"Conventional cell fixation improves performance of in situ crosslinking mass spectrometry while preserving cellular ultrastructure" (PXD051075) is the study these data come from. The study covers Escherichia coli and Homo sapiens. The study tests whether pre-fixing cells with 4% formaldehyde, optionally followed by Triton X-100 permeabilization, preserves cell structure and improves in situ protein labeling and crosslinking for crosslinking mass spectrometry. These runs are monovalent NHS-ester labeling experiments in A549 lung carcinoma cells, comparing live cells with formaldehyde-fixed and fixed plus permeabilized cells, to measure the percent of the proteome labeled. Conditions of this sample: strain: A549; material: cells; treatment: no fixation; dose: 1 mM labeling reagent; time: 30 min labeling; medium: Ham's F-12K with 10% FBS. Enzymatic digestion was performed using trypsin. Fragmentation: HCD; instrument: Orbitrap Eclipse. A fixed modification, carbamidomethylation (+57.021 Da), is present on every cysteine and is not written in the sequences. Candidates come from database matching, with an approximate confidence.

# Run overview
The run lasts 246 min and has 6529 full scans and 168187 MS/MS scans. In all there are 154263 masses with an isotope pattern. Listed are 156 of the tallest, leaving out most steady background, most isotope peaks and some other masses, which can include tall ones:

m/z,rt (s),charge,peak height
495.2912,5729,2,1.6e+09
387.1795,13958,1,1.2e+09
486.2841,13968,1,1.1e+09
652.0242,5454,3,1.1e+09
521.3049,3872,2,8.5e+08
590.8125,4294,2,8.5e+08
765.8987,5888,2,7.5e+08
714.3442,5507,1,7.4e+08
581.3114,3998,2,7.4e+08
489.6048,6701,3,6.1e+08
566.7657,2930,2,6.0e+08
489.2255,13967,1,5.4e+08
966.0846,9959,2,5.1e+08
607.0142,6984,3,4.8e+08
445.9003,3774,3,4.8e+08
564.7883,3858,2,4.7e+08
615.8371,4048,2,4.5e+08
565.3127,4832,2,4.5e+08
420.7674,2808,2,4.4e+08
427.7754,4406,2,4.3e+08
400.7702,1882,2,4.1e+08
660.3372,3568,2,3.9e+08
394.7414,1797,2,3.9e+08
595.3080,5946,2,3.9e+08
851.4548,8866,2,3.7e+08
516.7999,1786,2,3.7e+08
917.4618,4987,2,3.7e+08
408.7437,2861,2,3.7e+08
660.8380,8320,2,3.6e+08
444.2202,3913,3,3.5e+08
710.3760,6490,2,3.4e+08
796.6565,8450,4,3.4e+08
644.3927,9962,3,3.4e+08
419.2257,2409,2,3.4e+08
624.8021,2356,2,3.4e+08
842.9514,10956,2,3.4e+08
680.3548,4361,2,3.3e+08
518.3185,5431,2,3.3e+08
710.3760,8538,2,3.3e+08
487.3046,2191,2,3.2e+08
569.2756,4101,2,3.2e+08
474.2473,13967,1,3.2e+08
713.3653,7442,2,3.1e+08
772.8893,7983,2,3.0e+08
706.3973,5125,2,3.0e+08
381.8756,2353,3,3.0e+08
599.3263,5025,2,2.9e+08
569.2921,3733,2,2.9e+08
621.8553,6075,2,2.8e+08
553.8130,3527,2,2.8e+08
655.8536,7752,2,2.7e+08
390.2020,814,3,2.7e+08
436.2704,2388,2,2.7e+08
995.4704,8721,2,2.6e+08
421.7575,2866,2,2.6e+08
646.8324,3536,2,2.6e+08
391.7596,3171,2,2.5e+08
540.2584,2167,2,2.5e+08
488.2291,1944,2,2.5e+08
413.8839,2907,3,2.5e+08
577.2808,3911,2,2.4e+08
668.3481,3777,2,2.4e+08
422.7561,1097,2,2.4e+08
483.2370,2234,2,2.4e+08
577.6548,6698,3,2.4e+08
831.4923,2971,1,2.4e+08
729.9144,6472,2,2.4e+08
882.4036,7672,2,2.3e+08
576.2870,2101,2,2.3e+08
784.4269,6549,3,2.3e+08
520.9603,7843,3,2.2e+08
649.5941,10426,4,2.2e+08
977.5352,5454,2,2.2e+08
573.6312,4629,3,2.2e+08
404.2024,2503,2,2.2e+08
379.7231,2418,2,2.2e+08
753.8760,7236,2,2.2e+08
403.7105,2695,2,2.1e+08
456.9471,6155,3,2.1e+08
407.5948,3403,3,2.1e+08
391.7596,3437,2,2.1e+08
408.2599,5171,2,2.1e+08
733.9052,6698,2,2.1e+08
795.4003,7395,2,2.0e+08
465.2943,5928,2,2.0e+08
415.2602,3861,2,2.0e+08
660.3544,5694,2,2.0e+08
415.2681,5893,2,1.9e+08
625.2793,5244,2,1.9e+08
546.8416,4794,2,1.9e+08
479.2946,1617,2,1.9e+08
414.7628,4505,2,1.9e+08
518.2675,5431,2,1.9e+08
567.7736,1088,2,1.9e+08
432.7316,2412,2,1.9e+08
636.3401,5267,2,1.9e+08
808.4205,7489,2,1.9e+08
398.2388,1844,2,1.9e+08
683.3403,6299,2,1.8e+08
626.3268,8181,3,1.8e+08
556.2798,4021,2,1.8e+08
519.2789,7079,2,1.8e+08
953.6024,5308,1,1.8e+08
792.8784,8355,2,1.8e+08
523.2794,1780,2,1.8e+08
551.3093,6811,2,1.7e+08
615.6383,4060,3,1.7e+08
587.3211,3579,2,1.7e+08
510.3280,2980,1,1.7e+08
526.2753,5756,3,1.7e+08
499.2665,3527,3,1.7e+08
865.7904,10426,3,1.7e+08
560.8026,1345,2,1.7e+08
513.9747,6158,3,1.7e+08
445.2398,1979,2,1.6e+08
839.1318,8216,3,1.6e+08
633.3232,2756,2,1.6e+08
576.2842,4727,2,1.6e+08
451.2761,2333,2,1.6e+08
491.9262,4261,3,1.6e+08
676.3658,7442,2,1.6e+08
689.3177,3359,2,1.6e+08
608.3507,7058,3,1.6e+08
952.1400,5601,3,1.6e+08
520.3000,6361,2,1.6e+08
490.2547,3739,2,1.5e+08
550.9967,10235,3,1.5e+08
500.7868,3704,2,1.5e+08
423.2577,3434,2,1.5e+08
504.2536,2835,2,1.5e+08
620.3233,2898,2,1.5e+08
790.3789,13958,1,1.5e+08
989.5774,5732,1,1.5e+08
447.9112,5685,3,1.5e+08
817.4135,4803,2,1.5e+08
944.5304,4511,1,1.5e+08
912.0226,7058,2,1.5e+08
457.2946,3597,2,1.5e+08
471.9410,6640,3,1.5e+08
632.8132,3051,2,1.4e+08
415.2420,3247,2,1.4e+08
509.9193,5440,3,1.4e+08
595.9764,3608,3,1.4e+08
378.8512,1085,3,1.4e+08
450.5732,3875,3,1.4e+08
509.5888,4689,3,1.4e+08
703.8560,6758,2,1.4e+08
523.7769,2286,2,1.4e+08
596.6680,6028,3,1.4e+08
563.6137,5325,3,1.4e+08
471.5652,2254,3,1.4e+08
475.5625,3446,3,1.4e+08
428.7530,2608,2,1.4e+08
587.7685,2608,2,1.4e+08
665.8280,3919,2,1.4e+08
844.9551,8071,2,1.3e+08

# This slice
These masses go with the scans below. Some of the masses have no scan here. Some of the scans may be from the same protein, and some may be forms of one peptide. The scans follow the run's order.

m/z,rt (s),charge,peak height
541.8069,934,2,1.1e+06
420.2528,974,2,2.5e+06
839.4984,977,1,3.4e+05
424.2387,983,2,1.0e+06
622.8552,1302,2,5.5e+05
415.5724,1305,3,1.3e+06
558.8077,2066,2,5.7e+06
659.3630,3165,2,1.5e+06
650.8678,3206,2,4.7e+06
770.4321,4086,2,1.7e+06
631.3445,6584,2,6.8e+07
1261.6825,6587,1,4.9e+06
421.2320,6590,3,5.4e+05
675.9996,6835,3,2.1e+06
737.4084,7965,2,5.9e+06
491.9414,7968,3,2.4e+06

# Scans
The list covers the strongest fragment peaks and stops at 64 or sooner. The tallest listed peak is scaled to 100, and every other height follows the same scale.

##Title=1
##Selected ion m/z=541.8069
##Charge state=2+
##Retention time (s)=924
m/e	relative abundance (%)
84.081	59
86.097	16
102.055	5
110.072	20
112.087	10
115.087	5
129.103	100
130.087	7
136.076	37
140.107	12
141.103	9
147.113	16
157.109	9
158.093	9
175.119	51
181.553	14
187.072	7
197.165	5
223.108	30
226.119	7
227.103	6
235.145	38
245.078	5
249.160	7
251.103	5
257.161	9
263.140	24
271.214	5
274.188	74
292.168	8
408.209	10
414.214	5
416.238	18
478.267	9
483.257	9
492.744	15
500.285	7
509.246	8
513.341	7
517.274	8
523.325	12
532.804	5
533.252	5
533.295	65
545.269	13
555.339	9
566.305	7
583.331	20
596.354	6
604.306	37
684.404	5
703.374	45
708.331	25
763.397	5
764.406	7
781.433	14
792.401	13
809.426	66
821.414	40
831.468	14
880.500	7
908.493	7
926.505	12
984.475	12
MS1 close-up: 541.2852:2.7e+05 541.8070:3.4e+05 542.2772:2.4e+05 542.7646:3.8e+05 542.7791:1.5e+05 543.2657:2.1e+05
Ranking:
#1 RNQK[Propionyl]PEVR (0.90)
From: Large ribosomal subunit protein eL24 (RPL24, P83731)
Assignments: 274.19: y2, 809.43: b6, 533.30: p-17^2+, 175.12: y1, 583.33: b4, 781.43: a6, 792.40: b6-17, 926.51: y7, 112.09: immonium R-17, 157.11: y1-18, 158.09: y1-17, 483.26: y4-17, 257.16: y2-17, 555.34: a4, 292.17: b4^2+, 880.50: a7, 500.29: y4, 566.31: b4-17, 908.49: b7, 102.06: immonium E, 532.80: p-18^2+, 684.40: y5

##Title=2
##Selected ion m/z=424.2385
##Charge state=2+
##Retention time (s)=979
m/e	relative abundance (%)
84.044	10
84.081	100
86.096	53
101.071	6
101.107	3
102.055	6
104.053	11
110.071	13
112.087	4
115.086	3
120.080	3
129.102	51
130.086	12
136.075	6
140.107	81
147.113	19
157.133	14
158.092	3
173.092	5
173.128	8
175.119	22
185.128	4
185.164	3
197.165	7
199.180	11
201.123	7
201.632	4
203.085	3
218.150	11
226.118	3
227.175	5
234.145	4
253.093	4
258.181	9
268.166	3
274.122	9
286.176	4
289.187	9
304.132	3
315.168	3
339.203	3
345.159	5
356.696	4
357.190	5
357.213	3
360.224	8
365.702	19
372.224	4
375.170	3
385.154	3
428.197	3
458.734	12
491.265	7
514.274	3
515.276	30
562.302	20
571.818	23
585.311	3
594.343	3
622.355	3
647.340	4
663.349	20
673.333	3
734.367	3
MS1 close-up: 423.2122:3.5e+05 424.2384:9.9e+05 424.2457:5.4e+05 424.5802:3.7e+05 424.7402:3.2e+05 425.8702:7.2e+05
Ranking:
#1 K[Propionyl]TAMAAAK (0.75)
#2 [Propionyl]-KTAMAAAK (0.10)
Same sequence; the site is what is uncertain.
From: Large ribosomal subunit protein eL24 (RPL24, P83731)
Assignments for the leading candidate: 84.08: immonium K-17, 129.10: y1-18, 562.30: y6, 663.35: y7, 147.11: y1, 157.13: a1, 130.09: y1-17, 104.05: immonium M, 218.15: y2, 258.18: a2, 289.19: y3, 274.12: AMA internal, 360.22: y4, 491.27: y5, 201.12: y2-17, 345.16: AMAA internal, 286.18: b2, 357.21: b3, 339.20: b3-18, 375.17: TAMA internal, 268.17: b2-18, 101.11: immonium K, 304.13: TAM internal

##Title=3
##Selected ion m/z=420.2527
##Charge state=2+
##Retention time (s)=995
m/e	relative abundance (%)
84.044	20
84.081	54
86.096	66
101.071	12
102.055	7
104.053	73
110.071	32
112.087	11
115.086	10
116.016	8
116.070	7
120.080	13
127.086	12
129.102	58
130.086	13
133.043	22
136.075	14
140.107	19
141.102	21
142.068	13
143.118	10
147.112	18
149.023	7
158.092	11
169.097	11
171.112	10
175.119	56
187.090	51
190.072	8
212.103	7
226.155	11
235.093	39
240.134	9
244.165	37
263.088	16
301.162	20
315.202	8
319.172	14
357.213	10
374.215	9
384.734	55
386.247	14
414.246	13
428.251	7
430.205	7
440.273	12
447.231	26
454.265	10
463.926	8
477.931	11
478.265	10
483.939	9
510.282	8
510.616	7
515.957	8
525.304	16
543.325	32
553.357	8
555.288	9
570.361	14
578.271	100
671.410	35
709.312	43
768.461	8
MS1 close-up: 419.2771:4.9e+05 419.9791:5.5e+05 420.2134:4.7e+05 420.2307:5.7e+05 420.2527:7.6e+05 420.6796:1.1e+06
Ranking:
#1 APTK[Propionyl]AAPK (0.90)
From: Large ribosomal subunit protein eL24 (RPL24, P83731)
Assignments: 129.10: y1-18, 384.73: y7^2+, 84.08: immonium K-17, 244.17: y2, 671.41: y6, 141.10: a2, 147.11: y1, 525.30: b5, 570.36: y5, 130.09: y1-17, 169.10: b2, 226.16: y2-18, 454.27: b4, 768.46: y7, 315.20: y3

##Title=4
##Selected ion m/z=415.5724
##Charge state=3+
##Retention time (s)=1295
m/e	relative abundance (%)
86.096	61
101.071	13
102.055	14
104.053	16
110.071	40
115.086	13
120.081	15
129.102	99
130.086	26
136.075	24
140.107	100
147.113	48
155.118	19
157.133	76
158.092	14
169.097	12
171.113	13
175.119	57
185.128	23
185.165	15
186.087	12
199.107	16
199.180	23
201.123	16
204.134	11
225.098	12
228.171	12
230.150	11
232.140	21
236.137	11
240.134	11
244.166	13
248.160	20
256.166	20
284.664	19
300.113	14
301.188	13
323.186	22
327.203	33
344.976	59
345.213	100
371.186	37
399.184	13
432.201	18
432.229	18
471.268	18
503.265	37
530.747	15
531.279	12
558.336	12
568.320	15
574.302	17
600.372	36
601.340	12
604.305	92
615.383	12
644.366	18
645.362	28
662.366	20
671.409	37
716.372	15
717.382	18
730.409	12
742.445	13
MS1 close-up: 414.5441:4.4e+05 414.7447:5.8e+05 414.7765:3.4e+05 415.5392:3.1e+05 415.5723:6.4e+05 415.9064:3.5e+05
Ranking:
#1 KTAMAAAK[Propionyl]APTK (0.90)
From: Large ribosomal subunit protein eL24 (RPL24, P83731)
Assignments: 345.21: y3, 129.10: y1-18, 147.11: y1, 671.41: y6, 503.27: b5, 600.37: y5, 327.20: y3-18, 130.09: y1-17, 248.16: y2, 432.23: b4, 574.30: b6, 104.05: immonium M, 301.19: b3, 742.45: y7, 230.15: b2

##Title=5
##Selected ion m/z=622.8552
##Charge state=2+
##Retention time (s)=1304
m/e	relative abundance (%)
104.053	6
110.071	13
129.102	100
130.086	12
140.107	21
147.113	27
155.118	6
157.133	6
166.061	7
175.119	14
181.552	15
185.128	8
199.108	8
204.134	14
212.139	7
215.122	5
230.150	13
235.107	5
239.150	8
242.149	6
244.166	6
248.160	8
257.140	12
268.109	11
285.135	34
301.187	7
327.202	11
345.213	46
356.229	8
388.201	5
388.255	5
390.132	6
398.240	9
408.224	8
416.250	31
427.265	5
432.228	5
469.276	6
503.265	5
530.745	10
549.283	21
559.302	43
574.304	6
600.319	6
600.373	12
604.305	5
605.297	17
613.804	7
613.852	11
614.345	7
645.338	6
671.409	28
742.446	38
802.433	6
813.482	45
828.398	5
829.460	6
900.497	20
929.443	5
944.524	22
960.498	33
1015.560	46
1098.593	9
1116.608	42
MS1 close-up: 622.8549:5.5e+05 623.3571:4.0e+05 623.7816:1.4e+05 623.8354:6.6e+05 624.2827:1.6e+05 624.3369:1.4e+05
The same neutral mass as scan 4, at another charge and at about the same time. Recurring here: scan 4's b5, b6, y1, y2, y3, y5, y6 and y7.
Ranking:
#1 KTAMAAAK[Propionyl]APTK (0.90)
From: Large ribosomal subunit protein eL24 (RPL24, P83731)
Assignments: 129.10: y1-18, 345.21: y3, 1015.56: y10, 813.48: y8, 1116.61: y11, 742.45: y7, 416.25: y4, 671.41: y6, 147.11: y1, 944.52: y9, 900.50: b9, 230.15: b2, 130.09: y1-17, 600.37: y5, 327.20: y3-18, 613.85: p-18^2+, 1098.59: b11, 398.24: y4-18, 248.16: y2, 199.11: PT internal, 614.35: p-17^2+, 301.19: b3, 212.14: b2-18, 829.46: b8, 104.05: immonium M, 574.30: b6, 645.34: b7, 503.27: b5, 432.23: b4

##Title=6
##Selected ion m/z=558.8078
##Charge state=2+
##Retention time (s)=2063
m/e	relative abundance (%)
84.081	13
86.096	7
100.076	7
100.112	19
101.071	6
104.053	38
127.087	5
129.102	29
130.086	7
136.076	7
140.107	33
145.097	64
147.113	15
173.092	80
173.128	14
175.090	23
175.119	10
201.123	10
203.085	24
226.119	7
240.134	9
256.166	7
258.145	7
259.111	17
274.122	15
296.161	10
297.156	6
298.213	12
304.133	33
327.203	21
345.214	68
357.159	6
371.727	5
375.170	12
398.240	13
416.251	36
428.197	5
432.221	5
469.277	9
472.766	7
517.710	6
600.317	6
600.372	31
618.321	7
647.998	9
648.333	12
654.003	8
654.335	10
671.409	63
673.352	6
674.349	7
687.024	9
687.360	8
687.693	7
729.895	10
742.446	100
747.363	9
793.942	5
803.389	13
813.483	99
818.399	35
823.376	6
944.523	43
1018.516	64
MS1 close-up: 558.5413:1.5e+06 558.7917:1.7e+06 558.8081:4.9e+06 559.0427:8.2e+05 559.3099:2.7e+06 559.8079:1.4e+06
Against scan 4, this peptide measures about 128.09 Da lighter. Shared peaks include scan 4's y1, y3, y5, y6 and y7. Moved by the same mass: that scan's b3 to 173.09 (b2 here), b4 to 304.13 (b3 here), b5 to 375.17 (b4 here).
Ranking:
#1 TAMAAAK[Propionyl]APTK (0.90)
From: Large ribosomal subunit protein eL24 (RPL24, P83731)
Assignments: 742.45: y7, 813.48: y8, 173.09: b2, 345.21: y3, 145.10: a2, 671.41: y6, 944.52: y9, 104.05: immonium M, 416.25: y4, 304.13: b3, 600.37: y5, 129.10: y1-18, 203.09: AM internal, 175.09: AM-28 internal, 327.20: y3-18, 147.11: y1, 274.12: AMA internal, 84.08: immonium K-17, 398.24: y4-18, 375.17: b4, 472.77: y9^2+, 130.09: y1-17, 256.17: AK[Propionyl] internal, 357.16: b4-18, 428.20: b5-18, 371.73: y7^2+

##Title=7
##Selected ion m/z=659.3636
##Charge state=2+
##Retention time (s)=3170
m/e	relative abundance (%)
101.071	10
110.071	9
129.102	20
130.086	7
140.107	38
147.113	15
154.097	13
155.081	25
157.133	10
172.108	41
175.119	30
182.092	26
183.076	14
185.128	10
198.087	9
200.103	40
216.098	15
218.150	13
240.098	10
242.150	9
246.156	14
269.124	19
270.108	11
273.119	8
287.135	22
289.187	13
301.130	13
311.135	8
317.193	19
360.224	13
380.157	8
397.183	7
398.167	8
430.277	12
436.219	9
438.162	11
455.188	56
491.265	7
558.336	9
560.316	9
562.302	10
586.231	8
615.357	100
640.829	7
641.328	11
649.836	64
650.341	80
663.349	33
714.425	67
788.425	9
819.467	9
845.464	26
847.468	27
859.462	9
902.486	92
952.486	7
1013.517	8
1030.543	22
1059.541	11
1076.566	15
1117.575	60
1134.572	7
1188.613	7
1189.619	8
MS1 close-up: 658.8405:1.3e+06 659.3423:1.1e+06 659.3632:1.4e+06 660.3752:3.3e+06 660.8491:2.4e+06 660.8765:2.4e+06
Ranking:
#1 QASK[Propionyl]K[Propionyl]TAMAAAK (0.90)
From: Large ribosomal subunit protein eL24 (RPL24, P83731)
Assignments: 172.11: a2, 200.10: b2, 663.35: y7, 847.47: y8, 182.09: b2-18, 287.14: b3, 129.10: y1-18, 269.12: b3-18, 147.11: y1, 183.08: b2-17, 218.15: y2, 289.19: y3, 360.22: y4, 270.11: b3-17, 101.07: a1, 562.30: y6, 491.27: y5, 130.09: y1-17

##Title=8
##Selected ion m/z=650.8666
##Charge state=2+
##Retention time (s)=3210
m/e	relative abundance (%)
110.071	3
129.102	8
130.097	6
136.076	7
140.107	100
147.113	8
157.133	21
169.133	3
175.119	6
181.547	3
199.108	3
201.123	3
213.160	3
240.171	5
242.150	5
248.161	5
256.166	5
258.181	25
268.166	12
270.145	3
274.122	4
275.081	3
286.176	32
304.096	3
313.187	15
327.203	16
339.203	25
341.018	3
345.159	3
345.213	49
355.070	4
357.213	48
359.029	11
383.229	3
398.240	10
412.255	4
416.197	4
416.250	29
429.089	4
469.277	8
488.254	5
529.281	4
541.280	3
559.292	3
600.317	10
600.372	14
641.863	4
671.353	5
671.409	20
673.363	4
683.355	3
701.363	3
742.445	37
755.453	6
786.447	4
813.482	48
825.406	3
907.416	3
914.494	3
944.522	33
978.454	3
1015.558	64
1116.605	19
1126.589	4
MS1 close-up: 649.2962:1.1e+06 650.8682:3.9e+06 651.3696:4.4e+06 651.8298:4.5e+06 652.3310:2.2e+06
Relative to scan 5, this peptide measures about 56.02 Da heavier. Shared peaks include scan 5's y4, y5, y6, y7, y8, y9, y10 and y11. Moved by the same mass: scan 5's b2 to 286.18, b3 to 357.21, b4 to 488.25, b5 to 559.29, b7 to 701.36.
Ranking:
#1 K[Propionyl]TAMAAAK[Propionyl]APTK (0.90)
From: Large ribosomal subunit protein eL24 (RPL24, P83731)
Assignments: 1015.56: y10, 345.21: y3, 813.48: y8, 357.21: b3, 742.45: y7, 944.52: y9, 286.18: b2, 416.25: y4, 258.18: a2, 339.20: b3-18, 157.13: a1, 671.41: y6, 1116.61: y11, 327.20: y3-18, 600.37: y5, 268.17: b2-18, 398.24: y4-18, 129.10: y1-18, 147.11: y1, 256.17: AK[Propionyl] internal, 488.25: b4, 248.16: y2, 641.86: p-18^2+, 274.12: AMA internal, 345.16: AMAA internal, 683.36: b7-18, 270.15: APT internal, 199.11: PT internal, 701.36: b7, 559.29: b5, 541.28: b5-18

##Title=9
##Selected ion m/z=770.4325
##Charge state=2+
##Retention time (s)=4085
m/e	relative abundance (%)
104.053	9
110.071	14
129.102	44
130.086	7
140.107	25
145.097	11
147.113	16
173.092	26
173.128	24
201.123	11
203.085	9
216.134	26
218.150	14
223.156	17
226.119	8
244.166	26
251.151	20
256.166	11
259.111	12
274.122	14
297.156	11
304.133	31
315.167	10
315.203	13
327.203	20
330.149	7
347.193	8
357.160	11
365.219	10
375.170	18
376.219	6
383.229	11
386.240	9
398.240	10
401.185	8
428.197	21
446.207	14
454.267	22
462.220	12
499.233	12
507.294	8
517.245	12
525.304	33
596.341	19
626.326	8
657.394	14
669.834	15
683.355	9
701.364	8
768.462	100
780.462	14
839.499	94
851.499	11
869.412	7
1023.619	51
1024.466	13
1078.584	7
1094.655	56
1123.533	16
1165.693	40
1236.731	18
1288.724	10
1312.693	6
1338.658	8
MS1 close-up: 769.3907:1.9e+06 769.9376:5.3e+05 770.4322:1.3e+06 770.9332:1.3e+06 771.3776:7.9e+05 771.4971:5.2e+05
Compared with scan 6, the neutral mass is about 423.25 Da heavier. Recurring here: scan 6's b2, b3, b4 and y1. Shifted by that mass: scan 6's y3 to 768.46 (y7 here), y4 to 839.50 (y8 here), y5 to 1023.62 (y9 here), y6 to 1094.66 (y10 here), y7 to 1165.69 (y11 here).
Ranking:
#1 TAMAAAK[Propionyl]APTK[Propionyl]AAPK (0.90)
From: Large ribosomal subunit protein eL24 (RPL24, P83731)
Assignments: 768.46: y7, 839.50: y8, 1094.66: y10, 1023.62: y9, 129.10: y1-18, 1165.69: y11, 525.30: PTK[Propionyl]AA internal, 304.13: b3, 244.17: y2, 173.09: b2, 454.27: K[Propionyl]APT internal, 428.20: b5-18, 327.20: AAK[Propionyl] internal, 375.17: b4, 1236.73: y12, 147.11: y1, 446.21: b5, 274.12: AMA internal, 315.20: y3, 517.25: b6, 499.23: b6-18, 383.23: PTK[Propionyl] internal, 145.10: a2, 256.17: AK[Propionyl] internal, 357.16: b4-18, 365.22: PTK[Propionyl]-18 internal, 398.24: AAAK[Propionyl] internal, 386.24: y4, 683.36: b7-18, 104.05: immonium M, 203.09: AM internal, 701.36: b7, 130.09: y1-17, 376.22: y7-17^2+

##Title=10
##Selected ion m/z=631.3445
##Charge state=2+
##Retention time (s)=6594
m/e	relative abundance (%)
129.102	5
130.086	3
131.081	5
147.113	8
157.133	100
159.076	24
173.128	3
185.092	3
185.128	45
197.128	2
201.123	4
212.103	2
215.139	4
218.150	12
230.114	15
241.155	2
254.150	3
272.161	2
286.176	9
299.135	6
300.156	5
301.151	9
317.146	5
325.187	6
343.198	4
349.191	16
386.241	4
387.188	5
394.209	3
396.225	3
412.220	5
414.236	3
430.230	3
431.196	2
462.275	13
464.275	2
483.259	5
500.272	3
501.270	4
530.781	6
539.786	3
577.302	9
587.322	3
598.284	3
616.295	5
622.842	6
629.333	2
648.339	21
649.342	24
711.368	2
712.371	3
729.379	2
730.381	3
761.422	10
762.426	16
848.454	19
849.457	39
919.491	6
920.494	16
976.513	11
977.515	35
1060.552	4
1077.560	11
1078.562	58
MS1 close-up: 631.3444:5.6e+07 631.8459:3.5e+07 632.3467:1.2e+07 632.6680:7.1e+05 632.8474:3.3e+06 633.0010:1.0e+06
Ranking:
#1 AITGASLADIMAK (0.99)
From: Large ribosomal subunit protein eL24 (RPL24, P83731)
Assignments: 157.13: a2, 185.13: b2, 159.08: TG internal, 648.34: y6, 848.45: y8, 349.19: y3, 230.11: TGA internal, 462.28: y4, 218.15: y2, 976.51: y10, 1077.56: y11, 761.42: y7, 286.18: b3, 577.30: y5, 147.11: y1, 325.19: b4-18, 919.49: y9, 300.16: LAD internal, 129.10: y1-18, 387.19: SLAD internal, 131.08: TG-28 internal, 483.26: b6-18, 317.15: TGAS internal, 215.14: IT internal, 343.20: b4, 386.24: a5, 201.12: y2-17, 501.27: b6, 414.24: b5, 254.15: ITG-18 internal, 396.23: b5-18, 130.09: y1-17, 212.10: TGA-18 internal, 431.20: ADIM internal, 272.16: ITG internal, 197.13: IT-18 internal

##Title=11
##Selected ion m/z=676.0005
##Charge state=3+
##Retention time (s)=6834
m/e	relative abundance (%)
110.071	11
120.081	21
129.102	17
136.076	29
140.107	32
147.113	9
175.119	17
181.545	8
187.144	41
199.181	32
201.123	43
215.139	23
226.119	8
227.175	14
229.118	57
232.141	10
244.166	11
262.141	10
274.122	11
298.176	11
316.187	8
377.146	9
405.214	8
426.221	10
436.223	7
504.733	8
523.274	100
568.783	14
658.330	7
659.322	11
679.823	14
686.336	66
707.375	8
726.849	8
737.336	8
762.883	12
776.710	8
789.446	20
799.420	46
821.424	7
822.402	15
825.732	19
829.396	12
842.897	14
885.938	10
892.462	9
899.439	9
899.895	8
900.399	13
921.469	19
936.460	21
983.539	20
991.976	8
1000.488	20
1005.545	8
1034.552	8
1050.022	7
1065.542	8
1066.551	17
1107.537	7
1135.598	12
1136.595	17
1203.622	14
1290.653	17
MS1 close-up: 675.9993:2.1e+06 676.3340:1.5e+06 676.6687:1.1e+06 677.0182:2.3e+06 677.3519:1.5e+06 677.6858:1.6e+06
Ranking:
#1 VELCSFSGYK[Propionyl]IYPGHGR (0.90)
From: Large ribosomal subunit protein eL24 (RPL24, P83731)
Assignments: 523.27: y5, 686.34: y6, 229.12: b2, 799.42: y7, 201.12: a2, 136.08: immonium Y, 120.08: immonium F, 983.54: y8, 1290.65: y11, 175.12: y1, 1203.62: y10, 842.90: y14^2+, 762.88: y13^2+, 829.40: b14^2+, 110.07: immonium H, 274.12: LC internal, 262.14: y5^2+, 232.14: y2, 426.22: y4, 899.44: y15^2+, 405.21: GYK[Propionyl] internal

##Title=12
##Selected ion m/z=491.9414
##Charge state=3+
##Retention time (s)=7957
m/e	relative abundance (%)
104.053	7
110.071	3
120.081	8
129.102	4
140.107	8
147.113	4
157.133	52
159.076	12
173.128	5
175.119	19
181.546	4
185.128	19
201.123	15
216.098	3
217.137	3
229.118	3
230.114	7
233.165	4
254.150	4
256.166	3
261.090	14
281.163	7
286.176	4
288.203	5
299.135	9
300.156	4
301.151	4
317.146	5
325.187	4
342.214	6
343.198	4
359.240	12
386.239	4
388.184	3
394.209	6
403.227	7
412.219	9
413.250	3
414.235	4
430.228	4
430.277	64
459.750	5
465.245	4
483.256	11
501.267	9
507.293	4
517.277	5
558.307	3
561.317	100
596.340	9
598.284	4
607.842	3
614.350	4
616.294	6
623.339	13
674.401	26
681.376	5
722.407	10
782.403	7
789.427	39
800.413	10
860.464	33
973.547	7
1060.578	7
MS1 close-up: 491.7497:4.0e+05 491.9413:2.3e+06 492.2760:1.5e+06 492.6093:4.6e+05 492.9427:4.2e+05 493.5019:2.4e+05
Against scan 10, this peptide measures about 212.13 Da heavier. Shared peaks include that scan's b2, b3, b4, b5 and b6. Shifted by that mass: scan 10's y1 to 359.24 (y2 here), y2 to 430.28 (y3 here), y3 to 561.32 (y4 here), y4 to 674.40 (y5 here), y5 to 789.43 (y6 here).
Ranking:
#1 AITGASLADIMAK[Propionyl]R (0.90)
From: Large ribosomal subunit protein eL24 (RPL24, P83731)
Assignments: 561.32: y4, 430.28: y3, 157.13: a2, 789.43: y6, 860.46: y7, 674.40: y5, 185.13: b2, 175.12: y1, 201.12: SL internal, 359.24: y2, 159.08: TG internal, 483.26: b6-18, 800.41: b9, 501.27: b6, 596.34: b7-18, 973.55: y8, 281.16: y4^2+, 104.05: immonium M, 230.11: TGA internal, 1060.58: y9, 782.40: b9-18, 342.21: y2-17, 317.15: TGAS internal, 173.13: SL-28 internal, 414.24: b5, 614.35: b7, 300.16: LAD internal, 386.24: a5, 343.20: b4, 325.19: b4-18, 286.18: b3, 413.25: y3-17, 256.17: AK[Propionyl] internal, 216.10: GAS internal, 229.12: DI internal

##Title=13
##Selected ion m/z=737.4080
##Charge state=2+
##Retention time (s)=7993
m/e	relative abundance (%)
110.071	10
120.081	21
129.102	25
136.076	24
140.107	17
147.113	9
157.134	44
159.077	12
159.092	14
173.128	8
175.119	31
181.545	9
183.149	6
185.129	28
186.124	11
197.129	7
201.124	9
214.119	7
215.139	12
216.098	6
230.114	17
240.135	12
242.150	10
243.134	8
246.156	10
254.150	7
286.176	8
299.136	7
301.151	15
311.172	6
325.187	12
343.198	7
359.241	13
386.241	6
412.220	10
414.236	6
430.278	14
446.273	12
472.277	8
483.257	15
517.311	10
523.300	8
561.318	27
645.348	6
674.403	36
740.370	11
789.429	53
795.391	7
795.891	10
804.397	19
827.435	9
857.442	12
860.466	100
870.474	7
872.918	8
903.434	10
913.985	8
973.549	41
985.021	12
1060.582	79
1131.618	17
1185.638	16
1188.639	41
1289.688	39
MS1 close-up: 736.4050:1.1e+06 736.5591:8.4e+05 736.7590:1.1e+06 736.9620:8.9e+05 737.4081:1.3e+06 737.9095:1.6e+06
The same neutral mass as scan 12, in a different charge state. Shared peaks include scan 12's y2, y3, y4, y5, y6, y7, y8 and y9.
Ranking:
#1 AITGASLADIMAK[Propionyl]R (0.90)
From: Large ribosomal subunit protein eL24 (RPL24, P83731)
Assignments: 860.47: y7, 1060.58: y9, 789.43: y6, 157.13: a2, 973.55: y8, 1188.64: y11, 1289.69: y12, 674.40: y5, 175.12: y1, 185.13: b2, 561.32: y4, 1131.62: y10, 230.11: TGA internal, 483.26: b6-18, 430.28: y3, 359.24: y2, 215.14: IT internal, 159.08: TG internal, 325.19: b4-18, 201.12: SL internal, 286.18: b3, 173.13: SL-28 internal, 197.13: IT-18 internal, 343.20: b4, 386.24: a5, 216.10: GAS internal, 414.24: b5, 645.35: y12^2+

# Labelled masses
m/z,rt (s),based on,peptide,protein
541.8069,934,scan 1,RNQK[Propionyl]PEVR,RPL24
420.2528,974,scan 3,APTK[Propionyl]AAPK,RPL24
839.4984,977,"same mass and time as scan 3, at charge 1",APTK[Propionyl]AAPK,RPL24
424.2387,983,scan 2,K[Propionyl]TAMAAAK (site uncertain),RPL24
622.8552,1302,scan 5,KTAMAAAK[Propionyl]APTK,RPL24
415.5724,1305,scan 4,KTAMAAAK[Propionyl]APTK,RPL24
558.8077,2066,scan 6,TAMAAAK[Propionyl]APTK,RPL24
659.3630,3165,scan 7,QASK[Propionyl]K[Propionyl]TAMAAAK,RPL24
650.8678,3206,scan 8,K[Propionyl]TAMAAAK[Propionyl]APTK,RPL24
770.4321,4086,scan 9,TAMAAAK[Propionyl]APTK[Propionyl]AAPK,RPL24
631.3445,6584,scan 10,AITGASLADIMAK,RPL24
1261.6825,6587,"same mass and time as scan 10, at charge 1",AITGASLADIMAK,RPL24
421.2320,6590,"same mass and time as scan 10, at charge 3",AITGASLADIMAK,RPL24
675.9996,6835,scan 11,VELCSFSGYK[Propionyl]IYPGHGR,RPL24
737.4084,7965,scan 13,AITGASLADIMAK[Propionyl]R,RPL24
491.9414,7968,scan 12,AITGASLADIMAK[Propionyl]R,RPL24

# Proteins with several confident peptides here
- Scans 1, 2, 3, 4, 5, 6, 7, 8, 9, 10, 11, 12 and 13: 10 peptides of Large ribosomal subunit protein eL24 (RPL24, P83731). These scans cover residues 3-19, 81-101 and 120-139 of its 157 residues.